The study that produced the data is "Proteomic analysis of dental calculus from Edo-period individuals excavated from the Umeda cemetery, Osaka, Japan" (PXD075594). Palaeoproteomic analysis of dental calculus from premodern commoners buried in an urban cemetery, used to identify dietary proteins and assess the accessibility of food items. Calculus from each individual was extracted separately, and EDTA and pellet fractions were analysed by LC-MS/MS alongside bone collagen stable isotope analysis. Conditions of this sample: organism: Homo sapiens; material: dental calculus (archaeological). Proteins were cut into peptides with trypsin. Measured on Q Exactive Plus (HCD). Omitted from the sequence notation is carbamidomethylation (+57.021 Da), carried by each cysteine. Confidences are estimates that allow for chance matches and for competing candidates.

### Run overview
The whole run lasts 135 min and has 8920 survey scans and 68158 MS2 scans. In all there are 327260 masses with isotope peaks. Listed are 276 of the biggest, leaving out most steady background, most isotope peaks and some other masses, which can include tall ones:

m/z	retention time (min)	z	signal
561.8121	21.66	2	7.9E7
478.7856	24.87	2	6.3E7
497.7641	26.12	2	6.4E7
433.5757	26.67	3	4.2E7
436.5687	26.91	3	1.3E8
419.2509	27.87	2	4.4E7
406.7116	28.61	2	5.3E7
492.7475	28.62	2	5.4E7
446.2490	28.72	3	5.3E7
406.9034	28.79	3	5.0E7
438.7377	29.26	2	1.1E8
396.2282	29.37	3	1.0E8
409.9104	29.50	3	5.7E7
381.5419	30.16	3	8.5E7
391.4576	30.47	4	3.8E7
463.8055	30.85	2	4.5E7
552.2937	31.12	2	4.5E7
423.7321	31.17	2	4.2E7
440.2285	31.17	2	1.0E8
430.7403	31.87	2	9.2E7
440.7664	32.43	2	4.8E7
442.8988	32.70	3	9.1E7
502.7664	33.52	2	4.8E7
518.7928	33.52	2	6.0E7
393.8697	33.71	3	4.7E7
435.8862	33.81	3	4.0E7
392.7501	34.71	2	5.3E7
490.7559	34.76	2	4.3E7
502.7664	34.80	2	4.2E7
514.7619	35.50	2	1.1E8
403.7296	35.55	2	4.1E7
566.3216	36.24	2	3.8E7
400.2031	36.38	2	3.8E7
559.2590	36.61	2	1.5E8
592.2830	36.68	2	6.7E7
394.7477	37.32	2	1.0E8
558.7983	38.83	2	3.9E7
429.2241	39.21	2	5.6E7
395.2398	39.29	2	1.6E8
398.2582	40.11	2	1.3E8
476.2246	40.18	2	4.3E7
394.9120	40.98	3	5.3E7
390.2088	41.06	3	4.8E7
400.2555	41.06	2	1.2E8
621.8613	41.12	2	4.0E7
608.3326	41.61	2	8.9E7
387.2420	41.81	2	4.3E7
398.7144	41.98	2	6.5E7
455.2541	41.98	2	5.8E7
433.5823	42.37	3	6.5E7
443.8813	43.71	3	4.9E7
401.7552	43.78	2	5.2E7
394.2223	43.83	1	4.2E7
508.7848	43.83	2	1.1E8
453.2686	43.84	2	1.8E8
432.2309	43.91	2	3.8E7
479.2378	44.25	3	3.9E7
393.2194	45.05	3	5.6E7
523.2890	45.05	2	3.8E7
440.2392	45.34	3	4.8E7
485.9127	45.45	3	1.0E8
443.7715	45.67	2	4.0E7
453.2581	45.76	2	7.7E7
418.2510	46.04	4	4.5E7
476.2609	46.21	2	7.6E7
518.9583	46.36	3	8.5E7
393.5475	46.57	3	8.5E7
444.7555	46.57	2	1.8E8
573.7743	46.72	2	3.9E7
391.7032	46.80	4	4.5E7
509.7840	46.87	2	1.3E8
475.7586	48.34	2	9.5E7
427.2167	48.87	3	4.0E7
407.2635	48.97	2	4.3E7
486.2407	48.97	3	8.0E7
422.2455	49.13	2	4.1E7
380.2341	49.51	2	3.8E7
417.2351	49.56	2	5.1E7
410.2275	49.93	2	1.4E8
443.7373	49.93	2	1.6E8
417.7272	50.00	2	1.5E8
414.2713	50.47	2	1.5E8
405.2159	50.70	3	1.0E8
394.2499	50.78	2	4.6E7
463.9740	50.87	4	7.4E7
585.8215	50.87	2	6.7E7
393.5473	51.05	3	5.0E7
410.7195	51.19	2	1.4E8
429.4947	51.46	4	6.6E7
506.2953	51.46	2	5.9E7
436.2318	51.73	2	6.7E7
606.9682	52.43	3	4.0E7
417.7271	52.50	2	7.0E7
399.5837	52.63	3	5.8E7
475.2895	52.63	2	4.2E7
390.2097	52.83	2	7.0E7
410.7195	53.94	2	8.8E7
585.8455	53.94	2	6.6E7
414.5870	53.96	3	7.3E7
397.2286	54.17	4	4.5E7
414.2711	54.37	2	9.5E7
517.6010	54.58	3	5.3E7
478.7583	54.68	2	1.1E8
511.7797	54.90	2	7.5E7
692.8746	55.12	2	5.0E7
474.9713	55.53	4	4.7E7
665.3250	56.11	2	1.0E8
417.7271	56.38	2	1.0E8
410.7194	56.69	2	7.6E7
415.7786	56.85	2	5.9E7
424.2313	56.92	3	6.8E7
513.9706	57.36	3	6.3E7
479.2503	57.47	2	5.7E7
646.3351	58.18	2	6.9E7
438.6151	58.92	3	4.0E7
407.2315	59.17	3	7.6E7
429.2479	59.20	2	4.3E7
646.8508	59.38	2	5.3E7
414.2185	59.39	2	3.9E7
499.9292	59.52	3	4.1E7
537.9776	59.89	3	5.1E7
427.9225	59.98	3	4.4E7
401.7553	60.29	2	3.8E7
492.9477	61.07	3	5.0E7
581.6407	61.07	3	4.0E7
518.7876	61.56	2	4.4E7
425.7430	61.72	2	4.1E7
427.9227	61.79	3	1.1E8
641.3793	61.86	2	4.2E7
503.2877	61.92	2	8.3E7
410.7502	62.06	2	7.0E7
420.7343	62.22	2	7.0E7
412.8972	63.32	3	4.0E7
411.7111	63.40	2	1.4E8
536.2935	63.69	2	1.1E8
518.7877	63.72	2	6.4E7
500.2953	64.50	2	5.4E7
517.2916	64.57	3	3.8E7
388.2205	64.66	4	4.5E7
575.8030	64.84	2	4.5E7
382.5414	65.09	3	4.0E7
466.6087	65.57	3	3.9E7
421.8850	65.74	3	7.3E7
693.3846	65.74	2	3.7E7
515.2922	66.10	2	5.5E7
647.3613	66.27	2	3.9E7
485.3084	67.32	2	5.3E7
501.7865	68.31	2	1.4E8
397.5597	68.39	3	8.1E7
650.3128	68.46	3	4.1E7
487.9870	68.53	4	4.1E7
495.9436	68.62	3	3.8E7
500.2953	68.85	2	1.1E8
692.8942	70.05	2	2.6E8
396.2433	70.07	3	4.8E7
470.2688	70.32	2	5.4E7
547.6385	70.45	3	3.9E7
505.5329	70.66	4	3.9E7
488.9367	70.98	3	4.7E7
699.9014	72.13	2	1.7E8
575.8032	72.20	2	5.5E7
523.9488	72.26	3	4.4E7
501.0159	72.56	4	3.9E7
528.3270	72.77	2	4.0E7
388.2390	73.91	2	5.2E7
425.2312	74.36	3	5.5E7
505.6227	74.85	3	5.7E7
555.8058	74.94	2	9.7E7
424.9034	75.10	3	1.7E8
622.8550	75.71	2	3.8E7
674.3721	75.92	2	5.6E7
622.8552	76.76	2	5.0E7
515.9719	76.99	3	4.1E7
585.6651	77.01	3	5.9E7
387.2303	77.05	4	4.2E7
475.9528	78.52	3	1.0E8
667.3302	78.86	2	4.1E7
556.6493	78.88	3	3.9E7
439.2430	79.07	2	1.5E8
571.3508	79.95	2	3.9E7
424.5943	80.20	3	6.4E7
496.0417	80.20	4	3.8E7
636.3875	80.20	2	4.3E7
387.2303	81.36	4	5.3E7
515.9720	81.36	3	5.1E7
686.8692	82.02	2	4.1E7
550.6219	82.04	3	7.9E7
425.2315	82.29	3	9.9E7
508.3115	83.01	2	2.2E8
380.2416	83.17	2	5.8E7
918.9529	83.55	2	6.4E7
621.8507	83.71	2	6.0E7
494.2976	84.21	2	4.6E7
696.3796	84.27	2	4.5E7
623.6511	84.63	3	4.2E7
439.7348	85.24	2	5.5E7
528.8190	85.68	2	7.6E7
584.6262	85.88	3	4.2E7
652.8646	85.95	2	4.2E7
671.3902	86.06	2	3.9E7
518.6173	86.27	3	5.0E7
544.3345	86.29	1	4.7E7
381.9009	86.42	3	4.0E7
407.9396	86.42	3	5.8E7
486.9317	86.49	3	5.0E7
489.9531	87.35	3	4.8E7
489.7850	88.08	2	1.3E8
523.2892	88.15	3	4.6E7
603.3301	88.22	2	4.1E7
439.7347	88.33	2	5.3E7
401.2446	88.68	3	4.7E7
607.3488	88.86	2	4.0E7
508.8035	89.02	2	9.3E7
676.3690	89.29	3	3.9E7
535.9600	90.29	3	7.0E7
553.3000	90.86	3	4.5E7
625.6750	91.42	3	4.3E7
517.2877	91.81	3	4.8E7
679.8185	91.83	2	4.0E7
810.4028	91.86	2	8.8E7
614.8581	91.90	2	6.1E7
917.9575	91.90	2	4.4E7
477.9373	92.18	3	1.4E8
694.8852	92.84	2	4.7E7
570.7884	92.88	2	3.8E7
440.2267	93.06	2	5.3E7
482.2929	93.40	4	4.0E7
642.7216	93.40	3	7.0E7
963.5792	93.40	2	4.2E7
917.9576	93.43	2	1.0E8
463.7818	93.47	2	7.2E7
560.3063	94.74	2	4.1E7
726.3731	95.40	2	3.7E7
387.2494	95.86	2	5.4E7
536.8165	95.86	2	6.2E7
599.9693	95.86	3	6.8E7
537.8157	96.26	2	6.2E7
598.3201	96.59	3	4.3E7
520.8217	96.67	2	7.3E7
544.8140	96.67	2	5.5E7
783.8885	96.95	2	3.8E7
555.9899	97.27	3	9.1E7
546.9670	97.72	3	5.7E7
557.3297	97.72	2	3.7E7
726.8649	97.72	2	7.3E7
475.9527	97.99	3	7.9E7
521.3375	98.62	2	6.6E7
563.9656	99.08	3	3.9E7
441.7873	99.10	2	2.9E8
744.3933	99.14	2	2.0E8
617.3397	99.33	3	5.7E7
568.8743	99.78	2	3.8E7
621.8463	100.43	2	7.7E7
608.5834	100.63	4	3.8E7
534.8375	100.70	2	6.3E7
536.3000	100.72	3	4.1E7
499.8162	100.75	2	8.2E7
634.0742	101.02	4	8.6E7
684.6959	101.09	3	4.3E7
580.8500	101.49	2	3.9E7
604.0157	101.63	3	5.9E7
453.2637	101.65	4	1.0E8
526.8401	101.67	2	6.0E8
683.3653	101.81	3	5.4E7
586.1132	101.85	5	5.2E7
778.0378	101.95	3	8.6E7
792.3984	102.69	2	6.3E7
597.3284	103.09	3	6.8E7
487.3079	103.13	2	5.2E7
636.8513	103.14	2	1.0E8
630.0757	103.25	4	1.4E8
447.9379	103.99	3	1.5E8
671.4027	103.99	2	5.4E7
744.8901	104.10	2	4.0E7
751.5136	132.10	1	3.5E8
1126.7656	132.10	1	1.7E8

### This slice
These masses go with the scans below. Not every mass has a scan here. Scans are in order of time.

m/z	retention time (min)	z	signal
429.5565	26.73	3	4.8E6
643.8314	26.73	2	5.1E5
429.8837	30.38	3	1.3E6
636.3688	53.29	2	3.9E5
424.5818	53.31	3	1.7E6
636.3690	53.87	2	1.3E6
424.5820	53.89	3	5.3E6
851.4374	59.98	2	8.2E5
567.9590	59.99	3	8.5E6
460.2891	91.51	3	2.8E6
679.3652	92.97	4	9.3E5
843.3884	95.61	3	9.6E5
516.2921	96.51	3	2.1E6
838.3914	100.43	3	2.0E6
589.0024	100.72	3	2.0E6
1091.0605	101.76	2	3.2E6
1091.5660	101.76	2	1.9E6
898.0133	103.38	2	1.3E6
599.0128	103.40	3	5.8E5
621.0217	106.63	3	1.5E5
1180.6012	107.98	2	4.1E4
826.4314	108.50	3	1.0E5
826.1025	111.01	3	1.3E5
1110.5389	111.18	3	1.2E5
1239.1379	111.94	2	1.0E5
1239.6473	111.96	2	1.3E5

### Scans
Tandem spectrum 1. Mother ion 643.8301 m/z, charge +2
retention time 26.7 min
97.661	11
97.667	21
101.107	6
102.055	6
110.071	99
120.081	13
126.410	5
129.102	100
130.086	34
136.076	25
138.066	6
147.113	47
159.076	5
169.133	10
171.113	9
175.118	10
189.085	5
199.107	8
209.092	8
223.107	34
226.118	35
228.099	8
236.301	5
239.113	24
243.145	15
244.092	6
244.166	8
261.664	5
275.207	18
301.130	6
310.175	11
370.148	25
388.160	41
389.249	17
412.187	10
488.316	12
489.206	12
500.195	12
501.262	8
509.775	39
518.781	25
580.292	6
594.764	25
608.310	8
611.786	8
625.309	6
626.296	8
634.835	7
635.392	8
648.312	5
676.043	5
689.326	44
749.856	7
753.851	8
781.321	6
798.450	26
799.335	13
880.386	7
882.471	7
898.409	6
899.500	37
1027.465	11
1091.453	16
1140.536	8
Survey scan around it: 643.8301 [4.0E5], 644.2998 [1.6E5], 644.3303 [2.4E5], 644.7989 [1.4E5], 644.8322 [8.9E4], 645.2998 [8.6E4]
Identified fragments: imm K at 101.107 | imm H at 110.071 | imm F at 120.081 | y1-H2O at 129.102 | y1-NH3 at 130.086 | imm Y at 136.076 | y1 at 147.113 | a2 at 223.107 | int. HT at 239.113 | int. NK at 243.145 | y2 at 275.207 | int. YH at 301.130 | b3-H2O at 370.148 | b3 at 388.160 | y3 at 389.249 | int. TYF at 412.187 | y4 at 488.316 | b4 at 489.206 | y8-H2O++ at 509.775 | y8++ at 518.781 | y5 at 635.392 | b6-H2O at 781.321 | y6 at 798.450 | b6 at 799.335 | b7-H2O at 880.386 | y7-NH3 at 882.471 | b7 at 898.409 | y7 at 899.500 | b9 at 1140.536
Likeliest peptide: SYHTYFVNKK 99%

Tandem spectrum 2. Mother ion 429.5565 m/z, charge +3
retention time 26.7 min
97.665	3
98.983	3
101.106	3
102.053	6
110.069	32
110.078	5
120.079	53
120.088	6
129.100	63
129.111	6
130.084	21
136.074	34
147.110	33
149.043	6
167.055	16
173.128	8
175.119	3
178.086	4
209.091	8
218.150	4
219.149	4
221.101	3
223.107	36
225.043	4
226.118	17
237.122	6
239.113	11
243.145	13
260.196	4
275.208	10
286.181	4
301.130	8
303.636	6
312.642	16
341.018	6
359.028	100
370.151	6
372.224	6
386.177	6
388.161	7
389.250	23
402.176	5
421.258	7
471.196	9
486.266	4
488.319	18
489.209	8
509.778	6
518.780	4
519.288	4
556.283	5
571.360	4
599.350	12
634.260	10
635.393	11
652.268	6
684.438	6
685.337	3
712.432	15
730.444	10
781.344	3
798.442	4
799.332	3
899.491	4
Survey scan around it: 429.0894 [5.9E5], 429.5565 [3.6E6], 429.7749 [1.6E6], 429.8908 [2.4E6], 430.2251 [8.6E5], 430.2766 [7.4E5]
Same neutral mass as scan 1, at another charge and at about the same time. The peaks in common include scan 1's y1, y2, y3, y4, y5, y6, y7 and y8++.
Identified fragments: imm K at 101.106 | imm H at 110.069 | imm F at 120.079 | y1-H2O at 129.100 | y1-NH3 at 130.084 | imm Y at 136.074 | y1 at 147.110 | int. HT-H2O at 221.101 | a2 at 223.107 | int. HT at 239.113 | int. NK at 243.145 | y2 at 275.208 | int. YH at 301.130 | b3-H2O at 370.151 | y3-NH3 at 372.224 | b3 at 388.161 | y3 at 389.250 | int. YHT at 402.176 | b4-H2O at 471.196 | y4 at 488.319 | b4 at 489.209 | y8-H2O++ at 509.778 | y8++ at 518.780 | b5-H2O at 634.260 | y5 at 635.393 | b5 at 652.268 | b6-H2O at 781.344 | y6 at 798.442 | b6 at 799.332 | y7 at 899.491
Likeliest peptide: SYHTYFVNKK 99%

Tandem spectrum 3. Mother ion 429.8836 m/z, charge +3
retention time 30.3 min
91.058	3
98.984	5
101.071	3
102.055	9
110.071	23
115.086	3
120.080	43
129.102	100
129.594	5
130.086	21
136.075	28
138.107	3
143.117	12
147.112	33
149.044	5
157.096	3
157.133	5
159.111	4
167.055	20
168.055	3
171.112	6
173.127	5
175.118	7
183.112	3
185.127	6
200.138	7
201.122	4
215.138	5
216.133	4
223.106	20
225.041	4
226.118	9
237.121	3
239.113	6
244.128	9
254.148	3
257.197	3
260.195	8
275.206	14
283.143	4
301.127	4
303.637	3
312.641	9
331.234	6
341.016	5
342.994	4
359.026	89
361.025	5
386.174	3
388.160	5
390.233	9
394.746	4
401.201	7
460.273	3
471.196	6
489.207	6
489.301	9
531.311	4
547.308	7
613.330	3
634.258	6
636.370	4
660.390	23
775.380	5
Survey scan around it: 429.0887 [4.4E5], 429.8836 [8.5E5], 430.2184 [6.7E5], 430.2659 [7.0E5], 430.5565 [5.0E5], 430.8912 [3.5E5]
Against scan 2, this peptide measures about 0.98 Da heavier. The peaks in common include scan 2's b3, b4, y1 and y2. Shifted by that mass: scan 2's y3 to 390.233, y4 to 489.301, y5 to 636.370.
Identified fragments: imm H at 110.071 | imm F at 120.080 | y1-H2O at 129.102 | y2-NH3++ at 129.594 | y1-NH3 at 130.086 | imm Y at 136.075 | y2++ at 138.107 | y1 at 147.112 | a2 at 223.106 | y2-H2O at 257.197 | y2 at 275.206 | b3 at 388.160 | y3 at 390.233 | b4-H2O at 471.196 | b4 at 489.207 | y4 at 489.301 | b5-H2O at 634.258 | y5 at 636.370
Likeliest peptide: SYHTYFVN(deam)KK 99%

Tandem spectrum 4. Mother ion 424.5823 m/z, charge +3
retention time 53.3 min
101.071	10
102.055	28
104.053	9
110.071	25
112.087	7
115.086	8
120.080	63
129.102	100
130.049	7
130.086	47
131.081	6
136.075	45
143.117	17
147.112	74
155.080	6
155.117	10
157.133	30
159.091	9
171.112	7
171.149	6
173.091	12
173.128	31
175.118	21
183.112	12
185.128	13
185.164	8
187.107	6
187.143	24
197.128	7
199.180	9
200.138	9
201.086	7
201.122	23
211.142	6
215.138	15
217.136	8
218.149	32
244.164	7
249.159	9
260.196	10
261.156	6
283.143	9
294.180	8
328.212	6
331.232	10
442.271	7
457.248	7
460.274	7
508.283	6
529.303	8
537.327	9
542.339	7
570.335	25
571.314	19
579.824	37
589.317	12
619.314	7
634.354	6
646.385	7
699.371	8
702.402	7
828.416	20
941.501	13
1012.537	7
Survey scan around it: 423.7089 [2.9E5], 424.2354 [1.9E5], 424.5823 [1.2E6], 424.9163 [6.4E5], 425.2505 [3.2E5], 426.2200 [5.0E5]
Identified fragments: imm Q at 101.071 | imm E at 102.055 | imm R-NH3 at 112.087 | y1-H2O at 129.102 | y1-NH3 at 130.086 | y1 at 147.112 | a2 at 187.143 | b2-H2O at 197.128 | y2-H2O at 200.138 | y2-NH3 at 201.122 | b2 at 215.138 | y2 at 218.149 | y3 at 331.232 | b4 at 442.271 | int. TRAQ at 457.248 | y4 at 460.274 | y9++ at 529.303 | a5 at 542.339 | b5 at 570.335 | y10++ at 579.824 | y5 at 589.317 | y6 at 702.402 | b8 at 941.501
Likeliest peptide: LTRAQLEEIAK 99%

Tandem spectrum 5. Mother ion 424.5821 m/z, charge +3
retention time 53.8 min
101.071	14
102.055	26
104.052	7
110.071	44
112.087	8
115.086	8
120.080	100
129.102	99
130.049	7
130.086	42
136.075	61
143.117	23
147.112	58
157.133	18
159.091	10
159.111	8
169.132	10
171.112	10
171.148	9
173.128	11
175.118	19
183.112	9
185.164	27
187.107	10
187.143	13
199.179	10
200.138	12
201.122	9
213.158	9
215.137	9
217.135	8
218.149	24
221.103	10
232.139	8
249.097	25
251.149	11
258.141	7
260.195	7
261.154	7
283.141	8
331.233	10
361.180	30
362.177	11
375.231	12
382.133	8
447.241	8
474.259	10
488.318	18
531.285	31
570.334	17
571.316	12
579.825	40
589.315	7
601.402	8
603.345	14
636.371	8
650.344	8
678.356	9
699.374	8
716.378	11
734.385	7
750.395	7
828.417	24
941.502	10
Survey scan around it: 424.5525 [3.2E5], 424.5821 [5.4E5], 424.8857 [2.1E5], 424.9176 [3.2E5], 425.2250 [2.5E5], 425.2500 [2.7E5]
Same precursor as scan 4. Recurring here: that scan's b2, b5, b8, y1, y2, y3, y5 and y10++.
Identified fragments: imm Q at 101.071 | imm E at 102.055 | imm R-NH3 at 112.087 | y1-H2O at 129.102 | y1-NH3 at 130.086 | y1 at 147.112 | a2 at 187.143 | y2-H2O at 200.138 | y2-NH3 at 201.122 | b2 at 215.137 | y2 at 218.149 | y3 at 331.233 | b5 at 570.334 | y10++ at 579.825 | y5 at 589.315 | parent++ at 636.371 | b8 at 941.502
Likeliest peptide: LTRAQLEEIAK 99%

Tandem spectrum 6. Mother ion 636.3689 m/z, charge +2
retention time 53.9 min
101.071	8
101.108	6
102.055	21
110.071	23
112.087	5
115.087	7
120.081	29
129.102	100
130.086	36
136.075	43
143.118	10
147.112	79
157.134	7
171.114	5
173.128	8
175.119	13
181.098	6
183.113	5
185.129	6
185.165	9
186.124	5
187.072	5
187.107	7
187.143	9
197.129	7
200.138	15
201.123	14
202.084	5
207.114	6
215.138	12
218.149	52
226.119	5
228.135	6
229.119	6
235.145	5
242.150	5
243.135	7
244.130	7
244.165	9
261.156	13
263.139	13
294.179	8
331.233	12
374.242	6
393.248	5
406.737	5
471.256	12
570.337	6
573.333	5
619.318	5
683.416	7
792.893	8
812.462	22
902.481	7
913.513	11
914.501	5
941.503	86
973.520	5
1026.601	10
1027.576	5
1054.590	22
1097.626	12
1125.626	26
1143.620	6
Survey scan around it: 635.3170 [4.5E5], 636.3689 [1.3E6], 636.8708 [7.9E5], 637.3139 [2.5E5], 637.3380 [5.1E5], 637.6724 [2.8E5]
The same neutral mass as scan 5, at another charge and at about the same time. The peaks in common include scan 5's b2, b5, b8, y1, y2 and y3.
Identified fragments: imm Q at 101.071 | imm K at 101.108 | imm E at 102.055 | imm R-NH3 at 112.087 | y1-H2O at 129.102 | y1-NH3 at 130.086 | y1 at 147.112 | int. IA-CO at 157.134 | int. IA at 185.129 | a2 at 187.143 | b2-H2O at 197.129 | y2-H2O at 200.138 | y2-NH3 at 201.123 | b2 at 215.138 | y2 at 218.149 | int. QL at 242.150 | int. LE at 243.135 | y3 at 331.233 | b7++ at 406.737 | b8++ at 471.256 | b5 at 570.337 | b6 at 683.416 | b7 at 812.462 | a8 at 913.513 | b8 at 941.503 | b9 at 1054.590 | a10 at 1097.626 | b10 at 1125.626
Likeliest peptide: LTRAQLEEIAK 99%

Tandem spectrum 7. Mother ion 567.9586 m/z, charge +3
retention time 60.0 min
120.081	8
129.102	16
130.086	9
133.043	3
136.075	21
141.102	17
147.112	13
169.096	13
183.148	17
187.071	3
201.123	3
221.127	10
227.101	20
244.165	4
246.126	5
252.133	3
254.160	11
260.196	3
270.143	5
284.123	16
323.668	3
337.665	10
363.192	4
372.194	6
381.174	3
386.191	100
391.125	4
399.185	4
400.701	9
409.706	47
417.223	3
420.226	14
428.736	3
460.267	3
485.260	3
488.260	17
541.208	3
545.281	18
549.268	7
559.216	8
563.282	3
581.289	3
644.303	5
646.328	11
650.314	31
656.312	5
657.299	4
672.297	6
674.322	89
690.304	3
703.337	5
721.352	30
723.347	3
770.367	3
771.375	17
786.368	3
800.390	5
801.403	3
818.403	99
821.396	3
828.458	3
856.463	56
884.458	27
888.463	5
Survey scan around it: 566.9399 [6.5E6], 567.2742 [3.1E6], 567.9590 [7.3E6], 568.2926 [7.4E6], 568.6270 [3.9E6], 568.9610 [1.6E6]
Identified fragments: y1-H2O at 129.102 | y1-NH3 at 130.086 | imm C(cam) at 133.043 | imm Y at 136.075 | int. PA-CO at 141.102 | y1 at 147.112 | int. PA at 169.096 | int. GE at 187.071 | int. EP at 227.101 | int. PAT-H2O at 252.133 | b2 at 254.160 | y2 at 260.196 | int. PAT at 270.143 | int. GEP at 284.123 | b6++ at 337.665 | b7++ at 386.191 | int. TEC at 391.125 | int. PATE at 399.185 | y7-H2O++ at 400.701 | y7++ at 409.706 | b3 at 417.223 | y3 at 420.226 | a4 at 460.267 | b4 at 488.260 | b5 at 545.281 | y4 at 549.268 | int. PATEC at 559.216 | a6 at 646.328 | y5 at 650.314 | b6-H2O at 656.312 | b6-NH3 at 657.299 | int. PATECL at 672.297 | b6 at 674.322 | y6-H2O at 703.337 | y6 at 721.352 | b7 at 771.375 | y7-H2O at 800.390 | y7 at 818.403 | a8 at 856.463 | b8 at 884.458
Likeliest peptide: PRYAGEPIPATECLK 99%

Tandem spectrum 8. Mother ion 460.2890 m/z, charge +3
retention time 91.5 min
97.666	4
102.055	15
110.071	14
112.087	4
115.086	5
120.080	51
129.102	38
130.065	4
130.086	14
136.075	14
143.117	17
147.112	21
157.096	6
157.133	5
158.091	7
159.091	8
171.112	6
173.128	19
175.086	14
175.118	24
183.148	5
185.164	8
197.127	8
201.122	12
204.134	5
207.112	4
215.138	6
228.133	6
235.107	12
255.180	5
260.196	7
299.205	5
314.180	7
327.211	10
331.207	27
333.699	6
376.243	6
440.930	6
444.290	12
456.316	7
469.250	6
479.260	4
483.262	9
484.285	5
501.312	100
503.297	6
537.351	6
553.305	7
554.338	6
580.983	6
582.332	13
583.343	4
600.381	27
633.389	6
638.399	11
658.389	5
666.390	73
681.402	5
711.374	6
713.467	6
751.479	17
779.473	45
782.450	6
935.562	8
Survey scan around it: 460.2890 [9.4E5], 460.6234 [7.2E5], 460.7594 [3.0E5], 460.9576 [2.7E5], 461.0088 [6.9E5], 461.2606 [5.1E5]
Identified fragments: imm E at 102.055 | imm R-NH3 at 112.087 | int. VG-CO at 129.102 | a2 at 143.117 | int. VG at 157.096 | y1-NH3 at 158.091 | b2 at 171.112 | y1 at 175.118 | int. GIG at 228.133 | y3-NH3 at 314.180 | b3 at 327.211 | y3 at 331.207 | b6++ at 333.699 | y4 at 444.290 | y5-NH3 at 484.285 | y5 at 501.312 | b5 at 537.351 | y6 at 600.381 | y12++ at 633.389 | a6 at 638.399 | b6 at 666.390 | y7 at 713.467 | a7 at 751.479 | b7 at 779.473 | b9 at 935.562
Likeliest peptide: IGRPLELVGIGVR 99%
Probably co-isolated: TGRPAVETVFTVLHAGGK [z=4] - y1 at 147.112 | y2 at 204.134 | y5 at 469.250 | b5 at 483.262 | b6 at 582.332 | y7 at 681.402 | b7 at 711.374 | y8 at 782.450

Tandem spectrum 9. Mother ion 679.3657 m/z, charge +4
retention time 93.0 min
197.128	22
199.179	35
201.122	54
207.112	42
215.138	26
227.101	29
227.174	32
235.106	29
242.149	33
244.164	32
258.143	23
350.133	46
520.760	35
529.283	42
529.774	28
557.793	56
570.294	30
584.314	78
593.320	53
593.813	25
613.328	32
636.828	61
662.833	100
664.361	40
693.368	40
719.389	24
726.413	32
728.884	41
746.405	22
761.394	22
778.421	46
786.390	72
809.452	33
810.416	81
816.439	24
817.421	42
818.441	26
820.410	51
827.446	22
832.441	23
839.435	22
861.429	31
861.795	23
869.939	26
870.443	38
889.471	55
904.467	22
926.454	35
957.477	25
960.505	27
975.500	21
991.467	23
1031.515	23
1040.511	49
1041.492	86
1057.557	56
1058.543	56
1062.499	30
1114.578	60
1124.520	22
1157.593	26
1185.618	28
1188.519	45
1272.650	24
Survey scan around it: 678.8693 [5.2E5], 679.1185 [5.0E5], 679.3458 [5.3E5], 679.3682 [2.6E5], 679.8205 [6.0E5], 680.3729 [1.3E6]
Identified fragments: int. TV at 201.122 | int. PE at 227.101 | b9-H2O++ at 520.760 | y10++ at 529.283 | y11++ at 557.793 | b10-H2O++ at 570.294 | b5 at 584.314 | y12++ at 593.320 | y13++ at 636.828 | b12++ at 664.361 | y14++ at 693.368 | y15++ at 728.884 | y16++ at 778.421 | b7 at 810.416 | y7 at 832.441 | y8 at 889.471 | b8 at 957.477 | y9 at 960.505 | b20-H2O++ at 975.500 | b9-H2O at 1040.511 | b9-NH3 at 1041.492 | y10 at 1057.557 | y11 at 1114.578 | b10 at 1157.593 | y12 at 1185.618 | y13 at 1272.650
Likeliest peptide: LREANPEFTVVALSAGPAGSEEALRK as its M+2 isotope 99%

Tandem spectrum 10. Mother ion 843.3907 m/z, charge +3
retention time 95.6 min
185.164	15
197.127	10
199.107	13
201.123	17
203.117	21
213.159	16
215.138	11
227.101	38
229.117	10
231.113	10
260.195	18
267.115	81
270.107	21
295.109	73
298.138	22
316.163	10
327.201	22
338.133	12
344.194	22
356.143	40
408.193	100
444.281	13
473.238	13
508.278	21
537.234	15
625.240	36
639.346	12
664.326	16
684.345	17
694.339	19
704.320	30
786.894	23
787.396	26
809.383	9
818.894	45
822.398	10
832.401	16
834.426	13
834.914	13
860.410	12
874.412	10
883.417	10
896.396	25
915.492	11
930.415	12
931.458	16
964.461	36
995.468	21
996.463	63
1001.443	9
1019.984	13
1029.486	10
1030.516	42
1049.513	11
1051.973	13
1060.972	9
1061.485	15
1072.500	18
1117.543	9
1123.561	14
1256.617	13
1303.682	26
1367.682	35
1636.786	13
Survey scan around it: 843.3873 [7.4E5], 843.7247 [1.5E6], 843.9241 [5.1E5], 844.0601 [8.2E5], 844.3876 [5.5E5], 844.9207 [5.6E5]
Identified fragments: int. EP-CO at 199.107 | int. EP at 227.101 | b2-CH4SO at 231.113 | y2 at 260.195 | a2 at 267.115 | int. PGD at 270.107 | b2 at 295.109 | int. EPE-H2O at 338.133 | b3-CH4SO at 344.194 | int. EPE at 356.143 | b3 at 408.193 | y4-CH4SO at 444.281 | b4-CH4SO at 473.238 | y4 at 508.278 | b4 at 537.234 | int. PEEPGD at 625.240 | y12++ at 684.345 | y6 at 694.339 | y15-CH4SO++ at 786.894 | y15-CH4SO++ isotope at 787.396 | y15++ at 818.894 | y8-CH4SO at 832.401 | y16-H2O++ at 874.412 | y16++ at 883.417 | y8 at 896.396 | y18-CH4SO++ at 964.461 | y9 at 995.468 | y18++ at 996.463 | y19-H2O++ at 1051.973 | y19++ at 1060.972 | y10 at 1123.561 | y12-CH4SO at 1303.682 | y12 at 1367.682 | y15 at 1636.786
Likeliest peptide: M(ox)FIEPEEPGDPFKVSDADTM(ox)LK 99%

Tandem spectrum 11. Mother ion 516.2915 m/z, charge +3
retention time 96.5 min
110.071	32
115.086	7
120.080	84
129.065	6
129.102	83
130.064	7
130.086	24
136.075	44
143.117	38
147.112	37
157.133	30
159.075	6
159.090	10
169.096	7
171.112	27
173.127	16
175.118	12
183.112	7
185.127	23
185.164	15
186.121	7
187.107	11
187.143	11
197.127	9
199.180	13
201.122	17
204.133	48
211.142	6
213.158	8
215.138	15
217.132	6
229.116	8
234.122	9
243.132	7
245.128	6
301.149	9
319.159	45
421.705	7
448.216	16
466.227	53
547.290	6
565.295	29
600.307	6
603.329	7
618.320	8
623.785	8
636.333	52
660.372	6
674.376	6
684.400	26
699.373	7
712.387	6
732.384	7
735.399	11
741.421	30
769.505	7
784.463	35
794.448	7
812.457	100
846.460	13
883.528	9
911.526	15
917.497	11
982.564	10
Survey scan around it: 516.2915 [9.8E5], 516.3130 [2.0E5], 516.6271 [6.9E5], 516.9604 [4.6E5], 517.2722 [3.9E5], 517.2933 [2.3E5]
Identified fragments: imm F at 120.080 | int. GA at 129.065 | y1-H2O at 129.102 | y1-NH3 at 130.086 | int. AV-CO at 143.117 | y1 at 147.112 | int. AV at 171.112 | a2 at 173.127 | b2-H2O at 183.112 | int. VL-CO at 185.164 | y2-H2O at 186.121 | y2-NH3 at 187.107 | b2 at 201.122 | y2 at 204.133 | int. VL at 213.158 | int. LD at 229.116 | y3-H2O at 301.149 | y3 at 319.159 | y4-H2O at 448.216 | y4 at 466.227 | y5-H2O at 547.290 | y5 at 565.295 | y6-H2O at 618.320 | y6 at 636.333 | b6 at 684.400 | y7 at 735.399 | b7 at 741.421 | a8 at 784.463 | b8-H2O at 794.448 | b8 at 812.457 | a9 at 883.528 | b9 at 911.526 | b10 at 982.564
Likeliest peptide: SLRVLDGAVAVFDGK 99%

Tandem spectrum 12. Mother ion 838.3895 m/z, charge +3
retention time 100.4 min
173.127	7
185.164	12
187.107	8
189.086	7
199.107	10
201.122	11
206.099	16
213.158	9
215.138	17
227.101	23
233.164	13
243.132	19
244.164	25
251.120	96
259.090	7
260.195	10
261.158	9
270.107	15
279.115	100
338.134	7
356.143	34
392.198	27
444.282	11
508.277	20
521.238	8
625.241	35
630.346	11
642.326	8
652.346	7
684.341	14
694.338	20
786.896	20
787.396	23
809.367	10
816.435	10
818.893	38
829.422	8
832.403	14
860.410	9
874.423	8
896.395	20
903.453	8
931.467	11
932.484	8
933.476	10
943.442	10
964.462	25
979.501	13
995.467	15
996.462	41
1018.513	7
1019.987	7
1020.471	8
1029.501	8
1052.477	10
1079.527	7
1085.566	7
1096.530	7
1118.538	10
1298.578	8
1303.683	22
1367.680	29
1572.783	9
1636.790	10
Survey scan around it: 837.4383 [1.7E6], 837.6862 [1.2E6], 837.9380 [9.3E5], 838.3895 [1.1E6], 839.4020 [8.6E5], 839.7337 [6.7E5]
Identified fragments: int. VS at 187.107 | int. EP-CO at 199.107 | int. IE-CO at 215.138 | int. EP at 227.101 | int. FI-CO at 233.164 | int. IE at 243.132 | a2 at 251.120 | int. EE at 259.090 | y2 at 260.195 | int. FI at 261.158 | int. PGD at 270.107 | b2 at 279.115 | int. EPE-H2O at 338.134 | int. EPE at 356.143 | b3 at 392.198 | y4-CH4SO at 444.282 | y4 at 508.277 | b4 at 521.238 | int. PEEPGD at 625.241 | y6-CH4SO at 630.346 | y12-CH4SO++ at 652.346 | y12++ at 684.341 | y6 at 694.338 | y15-CH4SO++ at 786.896 | y15-CH4SO++ isotope at 787.396 | y7 at 809.367 | y15++ at 818.893 | y8-CH4SO at 832.403 | y8 at 896.395 | y9-CH4SO at 931.467 | y18-CH4SO++ at 964.462 | y9 at 995.467 | y18++ at 996.462 | y19-NH3++ at 1052.477 | y12-CH4SO at 1303.683 | y12 at 1367.680 | y15-CH4SO at 1572.783 | y15 at 1636.790
Likeliest peptide: MFIEPEEPGDPFKVSDADTM(ox)LK as its M+1 isotope 99%

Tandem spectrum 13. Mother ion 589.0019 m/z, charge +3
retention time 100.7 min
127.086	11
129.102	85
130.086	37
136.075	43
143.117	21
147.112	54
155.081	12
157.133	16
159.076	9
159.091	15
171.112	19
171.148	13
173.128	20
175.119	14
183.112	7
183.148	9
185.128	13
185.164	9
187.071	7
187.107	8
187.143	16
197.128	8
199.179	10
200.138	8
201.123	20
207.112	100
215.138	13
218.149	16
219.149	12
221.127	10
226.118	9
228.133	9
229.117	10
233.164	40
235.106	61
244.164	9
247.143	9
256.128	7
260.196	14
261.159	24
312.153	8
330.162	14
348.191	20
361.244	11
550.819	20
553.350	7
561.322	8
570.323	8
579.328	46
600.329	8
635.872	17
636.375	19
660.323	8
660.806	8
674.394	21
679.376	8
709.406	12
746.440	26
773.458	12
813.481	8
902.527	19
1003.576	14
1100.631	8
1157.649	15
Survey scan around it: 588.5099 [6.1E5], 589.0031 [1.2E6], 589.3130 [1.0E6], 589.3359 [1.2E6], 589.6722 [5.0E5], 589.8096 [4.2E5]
Identified fragments: int. GP-CO at 127.086 | y1-H2O at 129.102 | y1-NH3 at 130.086 | int. LG-CO at 143.117 | y1 at 147.112 | int. GP at 155.081 | int. LA-CO at 157.133 | int. TG at 159.076 | int. LG at 171.112 | int. LA at 185.128 | y2-H2O at 200.138 | y2-NH3 at 201.123 | a2 at 207.112 | y2 at 218.149 | int. FL-CO at 233.164 | b2 at 235.106 | int. GPT at 256.128 | int. FL at 261.159 | b3 at 348.191 | y11++ at 550.819 | y5 at 561.322 | y12-H2O++ at 570.323 | y12++ at 579.328 | y13++ at 635.872 | y13++ isotope at 636.375 | y14++ at 709.406 | y7 at 746.440 | y9 at 902.527 | y10 at 1003.576 | y11 at 1100.631 | y12 at 1157.649
Likeliest peptide: SFLFLGPTGVGKTELAK 99%

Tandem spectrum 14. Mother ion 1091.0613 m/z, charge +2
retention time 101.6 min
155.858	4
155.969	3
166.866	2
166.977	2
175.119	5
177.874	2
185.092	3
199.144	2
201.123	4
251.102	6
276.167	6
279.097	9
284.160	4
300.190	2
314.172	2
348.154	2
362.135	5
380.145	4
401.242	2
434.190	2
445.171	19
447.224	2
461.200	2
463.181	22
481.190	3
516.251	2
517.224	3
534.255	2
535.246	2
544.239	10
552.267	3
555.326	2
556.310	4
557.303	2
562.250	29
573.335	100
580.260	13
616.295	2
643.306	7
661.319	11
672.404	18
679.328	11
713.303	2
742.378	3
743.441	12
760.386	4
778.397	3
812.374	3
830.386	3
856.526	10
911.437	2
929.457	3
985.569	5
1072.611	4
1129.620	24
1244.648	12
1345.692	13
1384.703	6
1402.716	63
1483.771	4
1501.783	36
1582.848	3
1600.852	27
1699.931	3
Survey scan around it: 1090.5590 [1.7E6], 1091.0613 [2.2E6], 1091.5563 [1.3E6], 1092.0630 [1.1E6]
Identified fragments: y1 at 175.119 | int. VV at 199.144 | int. TV at 201.123 | a2 at 251.102 | y2 at 276.167 | b2 at 279.097 | int. TVV at 300.190 | int. ELA at 314.172 | b3-H2O at 362.135 | b3 at 380.145 | int. TTVV at 401.242 | b4-H2O at 463.181 | b4 at 481.190 | a5 at 552.267 | y5-H2O at 555.326 | y5-NH3 at 556.310 | b5-H2O at 562.250 | y5 at 573.335 | b5 at 580.260 | b6-H2O at 661.319 | y6 at 672.404 | b6 at 679.328 | y7 at 743.441 | b7-H2O at 760.386 | b7 at 778.397 | y8 at 856.526 | y9 at 985.569 | y11 at 1129.620 | y12 at 1244.648 | y13 at 1345.692 | y14-H2O at 1384.703 | y14 at 1402.716 | y15-H2O at 1483.771 | y15 at 1501.783 | y16-H2O at 1582.848 | y16 at 1600.852 | y17 at 1699.931
Likeliest peptide: DYTTVVVGTDGSELAVPTVTR as its M+1 isotope 99%

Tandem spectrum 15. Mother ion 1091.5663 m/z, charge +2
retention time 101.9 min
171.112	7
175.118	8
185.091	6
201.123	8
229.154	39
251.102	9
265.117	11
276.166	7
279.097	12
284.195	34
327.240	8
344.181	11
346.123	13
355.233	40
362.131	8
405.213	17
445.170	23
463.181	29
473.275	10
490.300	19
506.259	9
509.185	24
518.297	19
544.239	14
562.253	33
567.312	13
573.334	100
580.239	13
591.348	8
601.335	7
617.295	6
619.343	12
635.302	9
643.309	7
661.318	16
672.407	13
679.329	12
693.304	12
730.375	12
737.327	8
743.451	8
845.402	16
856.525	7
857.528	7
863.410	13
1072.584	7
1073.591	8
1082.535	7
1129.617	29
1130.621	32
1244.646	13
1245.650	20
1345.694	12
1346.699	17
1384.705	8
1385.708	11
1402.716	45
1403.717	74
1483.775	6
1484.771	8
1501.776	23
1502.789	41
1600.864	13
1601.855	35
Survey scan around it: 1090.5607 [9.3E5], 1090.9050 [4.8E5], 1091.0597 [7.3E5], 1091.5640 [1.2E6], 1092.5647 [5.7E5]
Identified fragments: y1 at 175.118 | a2 at 251.102 | y2 at 276.166 | b2 at 279.097 | int. LAV at 284.195 | int. VVVG at 355.233 | b3-H2O at 362.131 | b4-H2O at 463.181 | b5-H2O at 562.253 | y5 at 573.334 | b6-H2O at 661.318 | y6 at 672.407 | b6 at 679.329 | y8 at 856.525 | y8 isotope at 857.528 | y11 at 1129.617 | y11 isotope at 1130.621 | y12 at 1244.646 | y12 isotope at 1245.650 | y13 at 1345.694 | y13 isotope at 1346.699 | y14-H2O at 1384.705 | y14-H2O isotope at 1385.708 | y14 at 1402.716 | y14 isotope at 1403.717 | y15-H2O at 1483.775 | y15-H2O isotope at 1484.771 | y15 at 1501.776 | y15 isotope at 1502.789 | y16 at 1600.864 | y16 isotope at 1601.855
Likeliest peptide: DYTTVVVGTDGSELAVPTVTR as its M+2 isotope 99%

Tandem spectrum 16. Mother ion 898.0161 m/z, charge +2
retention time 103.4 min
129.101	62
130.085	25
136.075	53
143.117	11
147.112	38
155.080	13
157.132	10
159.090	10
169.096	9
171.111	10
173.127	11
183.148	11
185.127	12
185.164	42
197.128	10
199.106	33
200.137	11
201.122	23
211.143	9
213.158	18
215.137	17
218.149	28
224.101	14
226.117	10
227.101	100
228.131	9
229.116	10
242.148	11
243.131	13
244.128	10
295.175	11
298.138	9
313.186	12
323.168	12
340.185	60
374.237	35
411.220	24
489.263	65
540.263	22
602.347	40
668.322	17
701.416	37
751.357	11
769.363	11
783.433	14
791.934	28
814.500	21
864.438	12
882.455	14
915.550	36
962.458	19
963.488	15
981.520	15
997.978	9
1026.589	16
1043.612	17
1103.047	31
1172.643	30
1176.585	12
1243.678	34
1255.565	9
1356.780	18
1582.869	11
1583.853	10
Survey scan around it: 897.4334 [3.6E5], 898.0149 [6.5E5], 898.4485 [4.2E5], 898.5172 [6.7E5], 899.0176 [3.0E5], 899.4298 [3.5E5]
Identified fragments: y1-H2O at 129.101 | y1-NH3 at 130.085 | int. VA-CO at 143.117 | y1 at 147.112 | int. LA-CO at 157.132 | int. VA at 171.111 | int. LA at 185.127 | a2 at 185.164 | int. VP at 197.128 | int. PE-CO at 199.106 | y2-H2O at 200.137 | y2-NH3 at 201.122 | b2 at 213.158 | int. TI at 215.137 | y2 at 218.149 | int. PE at 227.101 | int. GVA at 228.131 | int. LN(deam) at 229.116 | int. EL at 243.131 | int. PEL at 340.185 | y4 at 374.237 | int. PELA at 411.220 | y5 at 489.263 | int. PELAE at 540.263 | y6 at 602.347 | int. PELAEQ at 668.322 | y7 at 701.416 | y15++ at 791.934 | y8 at 814.500 | y9 at 915.550 | b9 at 981.520 | y10 at 1043.612 | y11 at 1172.643 | y12 at 1243.678 | y13 at 1356.780 | y15 at 1582.869
Likeliest peptide: LVPELAEQTIVLN(deam)GVAK 99%

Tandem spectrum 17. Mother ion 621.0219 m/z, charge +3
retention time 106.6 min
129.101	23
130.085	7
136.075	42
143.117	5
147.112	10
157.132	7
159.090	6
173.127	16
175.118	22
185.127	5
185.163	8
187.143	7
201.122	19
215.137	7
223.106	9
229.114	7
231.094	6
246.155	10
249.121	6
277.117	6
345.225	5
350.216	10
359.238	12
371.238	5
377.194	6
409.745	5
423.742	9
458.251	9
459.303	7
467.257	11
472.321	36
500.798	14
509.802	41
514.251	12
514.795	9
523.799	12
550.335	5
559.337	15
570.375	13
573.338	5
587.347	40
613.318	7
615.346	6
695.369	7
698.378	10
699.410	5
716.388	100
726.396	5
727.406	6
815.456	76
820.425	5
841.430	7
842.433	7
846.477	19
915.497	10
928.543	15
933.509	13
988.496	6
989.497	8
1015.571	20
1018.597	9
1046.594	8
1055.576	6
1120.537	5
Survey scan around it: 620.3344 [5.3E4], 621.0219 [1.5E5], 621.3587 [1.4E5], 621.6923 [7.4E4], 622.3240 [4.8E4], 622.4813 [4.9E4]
Identified fragments: int. IA-CO at 157.132 | int. SL-CO at 173.127 | y1 at 175.118 | int. IA at 185.127 | a2 at 187.143 | int. SL at 201.122 | b2 at 215.137 | y2 at 246.155 | int. FE-CO at 249.121 | int. FE at 277.117 | b6-H2O++ at 350.216 | y3 at 359.238 | b3 at 371.238 | b7++ at 423.742 | b8-H2O++ at 458.251 | b8++ at 467.257 | y4 at 472.321 | b9-H2O++ at 514.795 | b9++ at 523.799 | b10++ at 573.338 | y5 at 587.347 | parent-NH3+++ at 615.346 | b12++ at 695.369 | y6-H2O at 698.378 | y6 at 716.388 | y7 at 815.456 | b7 at 846.477 | b8-H2O at 915.497 | y8 at 928.543 | b8 at 933.509 | y9 at 1015.571 | a9 at 1018.597 | b9 at 1046.594
Likeliest peptide: ITRAKFESLVEDLIAR 99%

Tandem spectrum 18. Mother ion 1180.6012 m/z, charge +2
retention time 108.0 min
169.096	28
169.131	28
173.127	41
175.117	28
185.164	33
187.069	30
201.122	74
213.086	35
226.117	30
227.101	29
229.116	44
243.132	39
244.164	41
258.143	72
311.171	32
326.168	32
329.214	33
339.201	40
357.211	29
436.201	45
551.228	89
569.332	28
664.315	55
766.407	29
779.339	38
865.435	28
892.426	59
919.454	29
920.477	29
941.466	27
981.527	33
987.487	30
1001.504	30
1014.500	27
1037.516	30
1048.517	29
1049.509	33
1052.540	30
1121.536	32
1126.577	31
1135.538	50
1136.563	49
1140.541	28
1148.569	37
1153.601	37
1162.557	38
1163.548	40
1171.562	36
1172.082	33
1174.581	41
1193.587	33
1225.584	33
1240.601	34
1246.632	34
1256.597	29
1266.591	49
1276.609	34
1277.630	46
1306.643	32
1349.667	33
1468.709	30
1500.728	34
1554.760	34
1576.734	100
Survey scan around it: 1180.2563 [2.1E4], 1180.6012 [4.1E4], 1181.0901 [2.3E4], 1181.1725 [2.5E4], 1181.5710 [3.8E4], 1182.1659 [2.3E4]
Identified fragments: a2 at 173.127 | b2 at 201.122 | b3 at 258.143 | int. PNV at 311.171 | a4 at 329.214 | b4-H2O at 339.201 | b4 at 357.211 | y4 at 436.201 | y5 at 551.228 | y6 at 664.315 | b8-NH3 at 766.407 | y7 at 779.339 | y8 at 892.426 | y10 at 1048.517 | y11 at 1135.538 | parent-NH3++ at 1171.562 | y12 at 1266.591 | y15 at 1576.734
Likeliest peptide: TVGVIANQPNVMSGVLDIDSSDK as its M+1 isotope 95%

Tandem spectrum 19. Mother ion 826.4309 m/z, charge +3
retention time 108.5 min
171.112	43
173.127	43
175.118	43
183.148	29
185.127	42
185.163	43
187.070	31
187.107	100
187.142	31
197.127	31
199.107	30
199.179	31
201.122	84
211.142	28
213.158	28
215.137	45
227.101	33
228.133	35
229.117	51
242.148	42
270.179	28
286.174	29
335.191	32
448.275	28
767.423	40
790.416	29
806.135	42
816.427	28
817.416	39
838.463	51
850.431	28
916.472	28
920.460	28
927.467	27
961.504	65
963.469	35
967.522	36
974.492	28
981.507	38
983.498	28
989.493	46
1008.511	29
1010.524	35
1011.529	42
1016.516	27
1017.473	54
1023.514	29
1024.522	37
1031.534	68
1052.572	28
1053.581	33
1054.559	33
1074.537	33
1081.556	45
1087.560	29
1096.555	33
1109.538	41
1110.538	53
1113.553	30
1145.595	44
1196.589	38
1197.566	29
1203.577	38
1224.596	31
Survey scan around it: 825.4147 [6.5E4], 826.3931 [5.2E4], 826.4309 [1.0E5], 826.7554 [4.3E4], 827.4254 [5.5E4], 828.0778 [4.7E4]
Identified fragments: b2 at 187.107 | b3 at 286.174 | y3 at 335.191 | y4 at 448.275 | y7 at 767.423 | y8 at 838.463 | b8 at 967.522 | y18-NH3++ at 974.492 | y10 at 1024.522 | y19++ at 1031.534 | y11 at 1081.556 | y20-NH3++ at 1087.560 | b21-NH3++ at 1113.553 | y21++ at 1145.595 | y12 at 1196.589
Likeliest peptide: SVVEPLRWIAEN(deam)GGEAGYVITSK as its M+1 isotope 90%

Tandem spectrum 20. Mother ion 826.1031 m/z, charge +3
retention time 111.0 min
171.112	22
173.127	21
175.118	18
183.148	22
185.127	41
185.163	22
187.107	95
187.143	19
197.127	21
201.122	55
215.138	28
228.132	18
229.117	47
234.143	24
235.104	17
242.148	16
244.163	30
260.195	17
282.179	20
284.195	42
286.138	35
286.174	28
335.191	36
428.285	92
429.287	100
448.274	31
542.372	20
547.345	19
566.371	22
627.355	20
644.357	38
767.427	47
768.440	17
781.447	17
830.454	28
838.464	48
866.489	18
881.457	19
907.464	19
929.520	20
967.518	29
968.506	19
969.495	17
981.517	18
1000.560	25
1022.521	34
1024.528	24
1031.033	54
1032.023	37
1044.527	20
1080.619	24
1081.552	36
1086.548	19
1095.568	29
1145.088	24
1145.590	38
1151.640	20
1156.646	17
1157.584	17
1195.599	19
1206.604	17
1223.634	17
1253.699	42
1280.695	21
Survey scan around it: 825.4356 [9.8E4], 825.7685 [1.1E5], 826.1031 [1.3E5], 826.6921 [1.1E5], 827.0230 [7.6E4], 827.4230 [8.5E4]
Identified fragments: b2 at 187.107 | y2 at 234.143 | b3 at 286.174 | y3 at 335.191 | y4 at 448.274 | y5 at 547.345 | y7 at 767.427 | b7 at 781.447 | y8 at 838.464 | b8 at 967.518 | y19-NH3++ at 1022.521 | y10 at 1024.528 | y19++ at 1031.033 | b9 at 1080.619 | y11 at 1081.552 | y20-H2O++ at 1086.548 | y20++ at 1095.568 | y21++ at 1145.088 | y21++ isotope at 1145.590 | b10 at 1151.640 | y12 at 1195.599 | b11 at 1280.695
Likeliest peptide: SVVEPLRWIAENGGEAGYVITSK as its M+1 isotope 99%

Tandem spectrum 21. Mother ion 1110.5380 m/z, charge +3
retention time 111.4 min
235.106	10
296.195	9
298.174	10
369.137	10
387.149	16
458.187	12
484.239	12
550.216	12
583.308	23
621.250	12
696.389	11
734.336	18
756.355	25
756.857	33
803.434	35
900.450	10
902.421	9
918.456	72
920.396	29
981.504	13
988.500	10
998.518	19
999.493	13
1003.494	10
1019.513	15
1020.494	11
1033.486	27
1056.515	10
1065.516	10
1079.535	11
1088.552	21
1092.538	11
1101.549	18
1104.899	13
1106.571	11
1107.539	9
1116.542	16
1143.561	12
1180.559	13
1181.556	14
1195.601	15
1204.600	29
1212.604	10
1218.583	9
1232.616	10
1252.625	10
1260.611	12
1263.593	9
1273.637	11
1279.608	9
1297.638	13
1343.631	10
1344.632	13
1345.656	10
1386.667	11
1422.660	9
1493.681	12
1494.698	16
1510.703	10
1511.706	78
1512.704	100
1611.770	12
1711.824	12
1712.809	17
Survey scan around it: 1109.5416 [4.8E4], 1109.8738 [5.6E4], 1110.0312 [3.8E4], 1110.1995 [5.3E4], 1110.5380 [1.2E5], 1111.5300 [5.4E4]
Identified fragments: int. TVP at 298.174 | b4-H2O at 369.137 | b4 at 387.149 | b5 at 458.187 | b6 at 621.250 | b7 at 734.336 | y13++ at 756.355 | y13++ isotope at 756.857 | y7 at 803.434 | y8-H2O at 900.450 | y8 at 918.456 | b9 at 920.396 | y9 at 1033.486 | y10 at 1180.559 | y10 isotope at 1181.556 | y11 at 1343.631 | y11 isotope at 1344.632 | y13-H2O at 1493.681 | y13-NH3 at 1494.698 | y13 at 1511.706 | y13 isotope at 1512.704 | y15 at 1711.824
Likeliest peptide: ADAEAYLGETVTNAVITVPAYFN(deam)DAERQATK 90%

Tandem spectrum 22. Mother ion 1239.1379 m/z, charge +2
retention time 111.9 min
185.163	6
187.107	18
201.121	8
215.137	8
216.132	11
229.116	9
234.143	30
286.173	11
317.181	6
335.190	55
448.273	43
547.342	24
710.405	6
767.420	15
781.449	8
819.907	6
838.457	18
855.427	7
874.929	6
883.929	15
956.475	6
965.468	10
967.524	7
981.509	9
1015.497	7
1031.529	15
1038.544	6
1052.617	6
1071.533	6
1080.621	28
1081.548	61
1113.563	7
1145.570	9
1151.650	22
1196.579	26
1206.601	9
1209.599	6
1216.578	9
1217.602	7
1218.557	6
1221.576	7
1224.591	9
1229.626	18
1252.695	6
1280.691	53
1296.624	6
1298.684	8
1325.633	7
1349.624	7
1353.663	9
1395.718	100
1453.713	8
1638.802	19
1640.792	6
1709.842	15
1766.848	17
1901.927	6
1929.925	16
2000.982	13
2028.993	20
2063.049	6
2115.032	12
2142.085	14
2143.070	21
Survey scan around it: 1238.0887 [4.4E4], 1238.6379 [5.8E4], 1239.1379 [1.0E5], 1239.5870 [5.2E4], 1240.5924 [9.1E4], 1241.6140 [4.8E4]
Identified fragments: b2 at 187.107 | int. VE-CO at 201.121 | int. IT at 215.137 | y2-H2O at 216.132 | int. VE at 229.116 | y2 at 234.143 | b3 at 286.173 | y3-H2O at 317.181 | y3 at 335.190 | y4 at 448.273 | y5 at 547.342 | y6 at 710.405 | y7 at 767.420 | b7 at 781.449 | b15++ at 819.907 | y8 at 838.457 | b16++ at 855.427 | b17-H2O++ at 874.929 | b17++ at 883.929 | b18-H2O++ at 956.475 | b18++ at 965.468 | b8 at 967.524 | y19++ at 1031.529 | a9 at 1052.617 | b20++ at 1071.533 | b9 at 1080.621 | y11 at 1081.548 | b21-NH3++ at 1113.563 | y21++ at 1145.570 | b10 at 1151.650 | y12 at 1196.579 | parent-H2O++ at 1229.626 | a11 at 1252.695 | b11 at 1280.691 | y13 at 1325.633 | b12 at 1395.718 | b15 at 1638.802 | b16 at 1709.842 | b17 at 1766.848 | a18 at 1901.927 | b18 at 1929.925 | b19 at 2028.993 | b20 at 2142.085
Likeliest peptide: SVVEPLRWIAEN(deam)GGEAGYVITSK as its M+1 isotope 90%

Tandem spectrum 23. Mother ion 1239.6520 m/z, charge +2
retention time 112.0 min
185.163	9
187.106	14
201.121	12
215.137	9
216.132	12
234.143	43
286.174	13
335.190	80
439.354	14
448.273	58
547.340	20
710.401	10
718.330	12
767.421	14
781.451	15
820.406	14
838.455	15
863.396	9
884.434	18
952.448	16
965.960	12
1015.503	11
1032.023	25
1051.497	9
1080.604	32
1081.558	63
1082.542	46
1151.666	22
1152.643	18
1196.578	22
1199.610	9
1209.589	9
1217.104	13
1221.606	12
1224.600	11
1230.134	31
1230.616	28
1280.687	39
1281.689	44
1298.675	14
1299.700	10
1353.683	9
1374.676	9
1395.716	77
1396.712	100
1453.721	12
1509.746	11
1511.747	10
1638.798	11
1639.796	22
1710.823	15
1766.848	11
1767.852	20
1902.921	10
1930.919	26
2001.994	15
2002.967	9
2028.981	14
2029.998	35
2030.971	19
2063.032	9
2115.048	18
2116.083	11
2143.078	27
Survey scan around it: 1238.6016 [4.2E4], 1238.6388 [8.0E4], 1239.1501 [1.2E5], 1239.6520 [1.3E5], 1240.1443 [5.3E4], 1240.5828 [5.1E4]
Identified fragments: b2 at 187.106 | int. IT at 215.137 | y2-H2O at 216.132 | y2 at 234.143 | b3 at 286.174 | y3 at 335.190 | y4 at 448.273 | y5 at 547.340 | y6 at 710.401 | y7 at 767.421 | b7 at 781.451 | y8 at 838.455 | b9 at 1080.604 | y12 at 1196.578 | b11 at 1280.687 | b11 isotope at 1281.689 | b12 at 1395.716 | b12 isotope at 1396.712 | b14 at 1509.746 | b15 at 1638.798 | b15 isotope at 1639.796 | b17 at 1766.848 | b17 isotope at 1767.852 | b19 at 2028.981 | b19 isotope at 2029.998
Likeliest peptide: SVVEPLRWIAEN(deam)GGEAGYVITSK as its M+2 isotope 90%

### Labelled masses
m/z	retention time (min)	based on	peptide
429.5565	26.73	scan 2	SYHTYFVNKK
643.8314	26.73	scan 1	SYHTYFVNKK
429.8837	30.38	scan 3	SYHTYFVN(deam)KK
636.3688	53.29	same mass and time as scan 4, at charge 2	LTRAQLEEIAK
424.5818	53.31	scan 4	LTRAQLEEIAK
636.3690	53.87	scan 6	LTRAQLEEIAK
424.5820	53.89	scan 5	LTRAQLEEIAK
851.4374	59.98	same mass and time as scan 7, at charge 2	PRYAGEPIPATECLK
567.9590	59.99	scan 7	PRYAGEPIPATECLK
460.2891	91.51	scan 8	IGRPLELVGIGVR
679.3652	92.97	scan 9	LREANPEFTVVALSAGPAGSEEALRK as its M+2 isotope
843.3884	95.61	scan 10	M(ox)FIEPEEPGDPFKVSDADTM(ox)LK
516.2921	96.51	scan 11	SLRVLDGAVAVFDGK
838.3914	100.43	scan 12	MFIEPEEPGDPFKVSDADTM(ox)LK as its M+1 isotope
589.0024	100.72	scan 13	SFLFLGPTGVGKTELAK
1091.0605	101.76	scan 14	DYTTVVVGTDGSELAVPTVTR as its M+1 isotope
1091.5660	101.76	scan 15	DYTTVVVGTDGSELAVPTVTR as its M+2 isotope
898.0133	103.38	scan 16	LVPELAEQTIVLN(deam)GVAK
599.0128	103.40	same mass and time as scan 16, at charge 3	LVPELAEQTIVLN(deam)GVAK
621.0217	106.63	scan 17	ITRAKFESLVEDLIAR
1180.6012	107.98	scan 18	TVGVIANQPNVMSGVLDIDSSDK as its M+1 isotope
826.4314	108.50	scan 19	SVVEPLRWIAEN(deam)GGEAGYVITSK as its M+1 isotope
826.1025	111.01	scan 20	SVVEPLRWIAENGGEAGYVITSK as its M+1 isotope
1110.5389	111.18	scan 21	ADAEAYLGETVTNAVITVPAYFN(deam)DAERQATK
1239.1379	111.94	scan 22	SVVEPLRWIAEN(deam)GGEAGYVITSK as its M+1 isotope
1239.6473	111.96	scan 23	SVVEPLRWIAEN(deam)GGEAGYVITSK as its M+2 isotope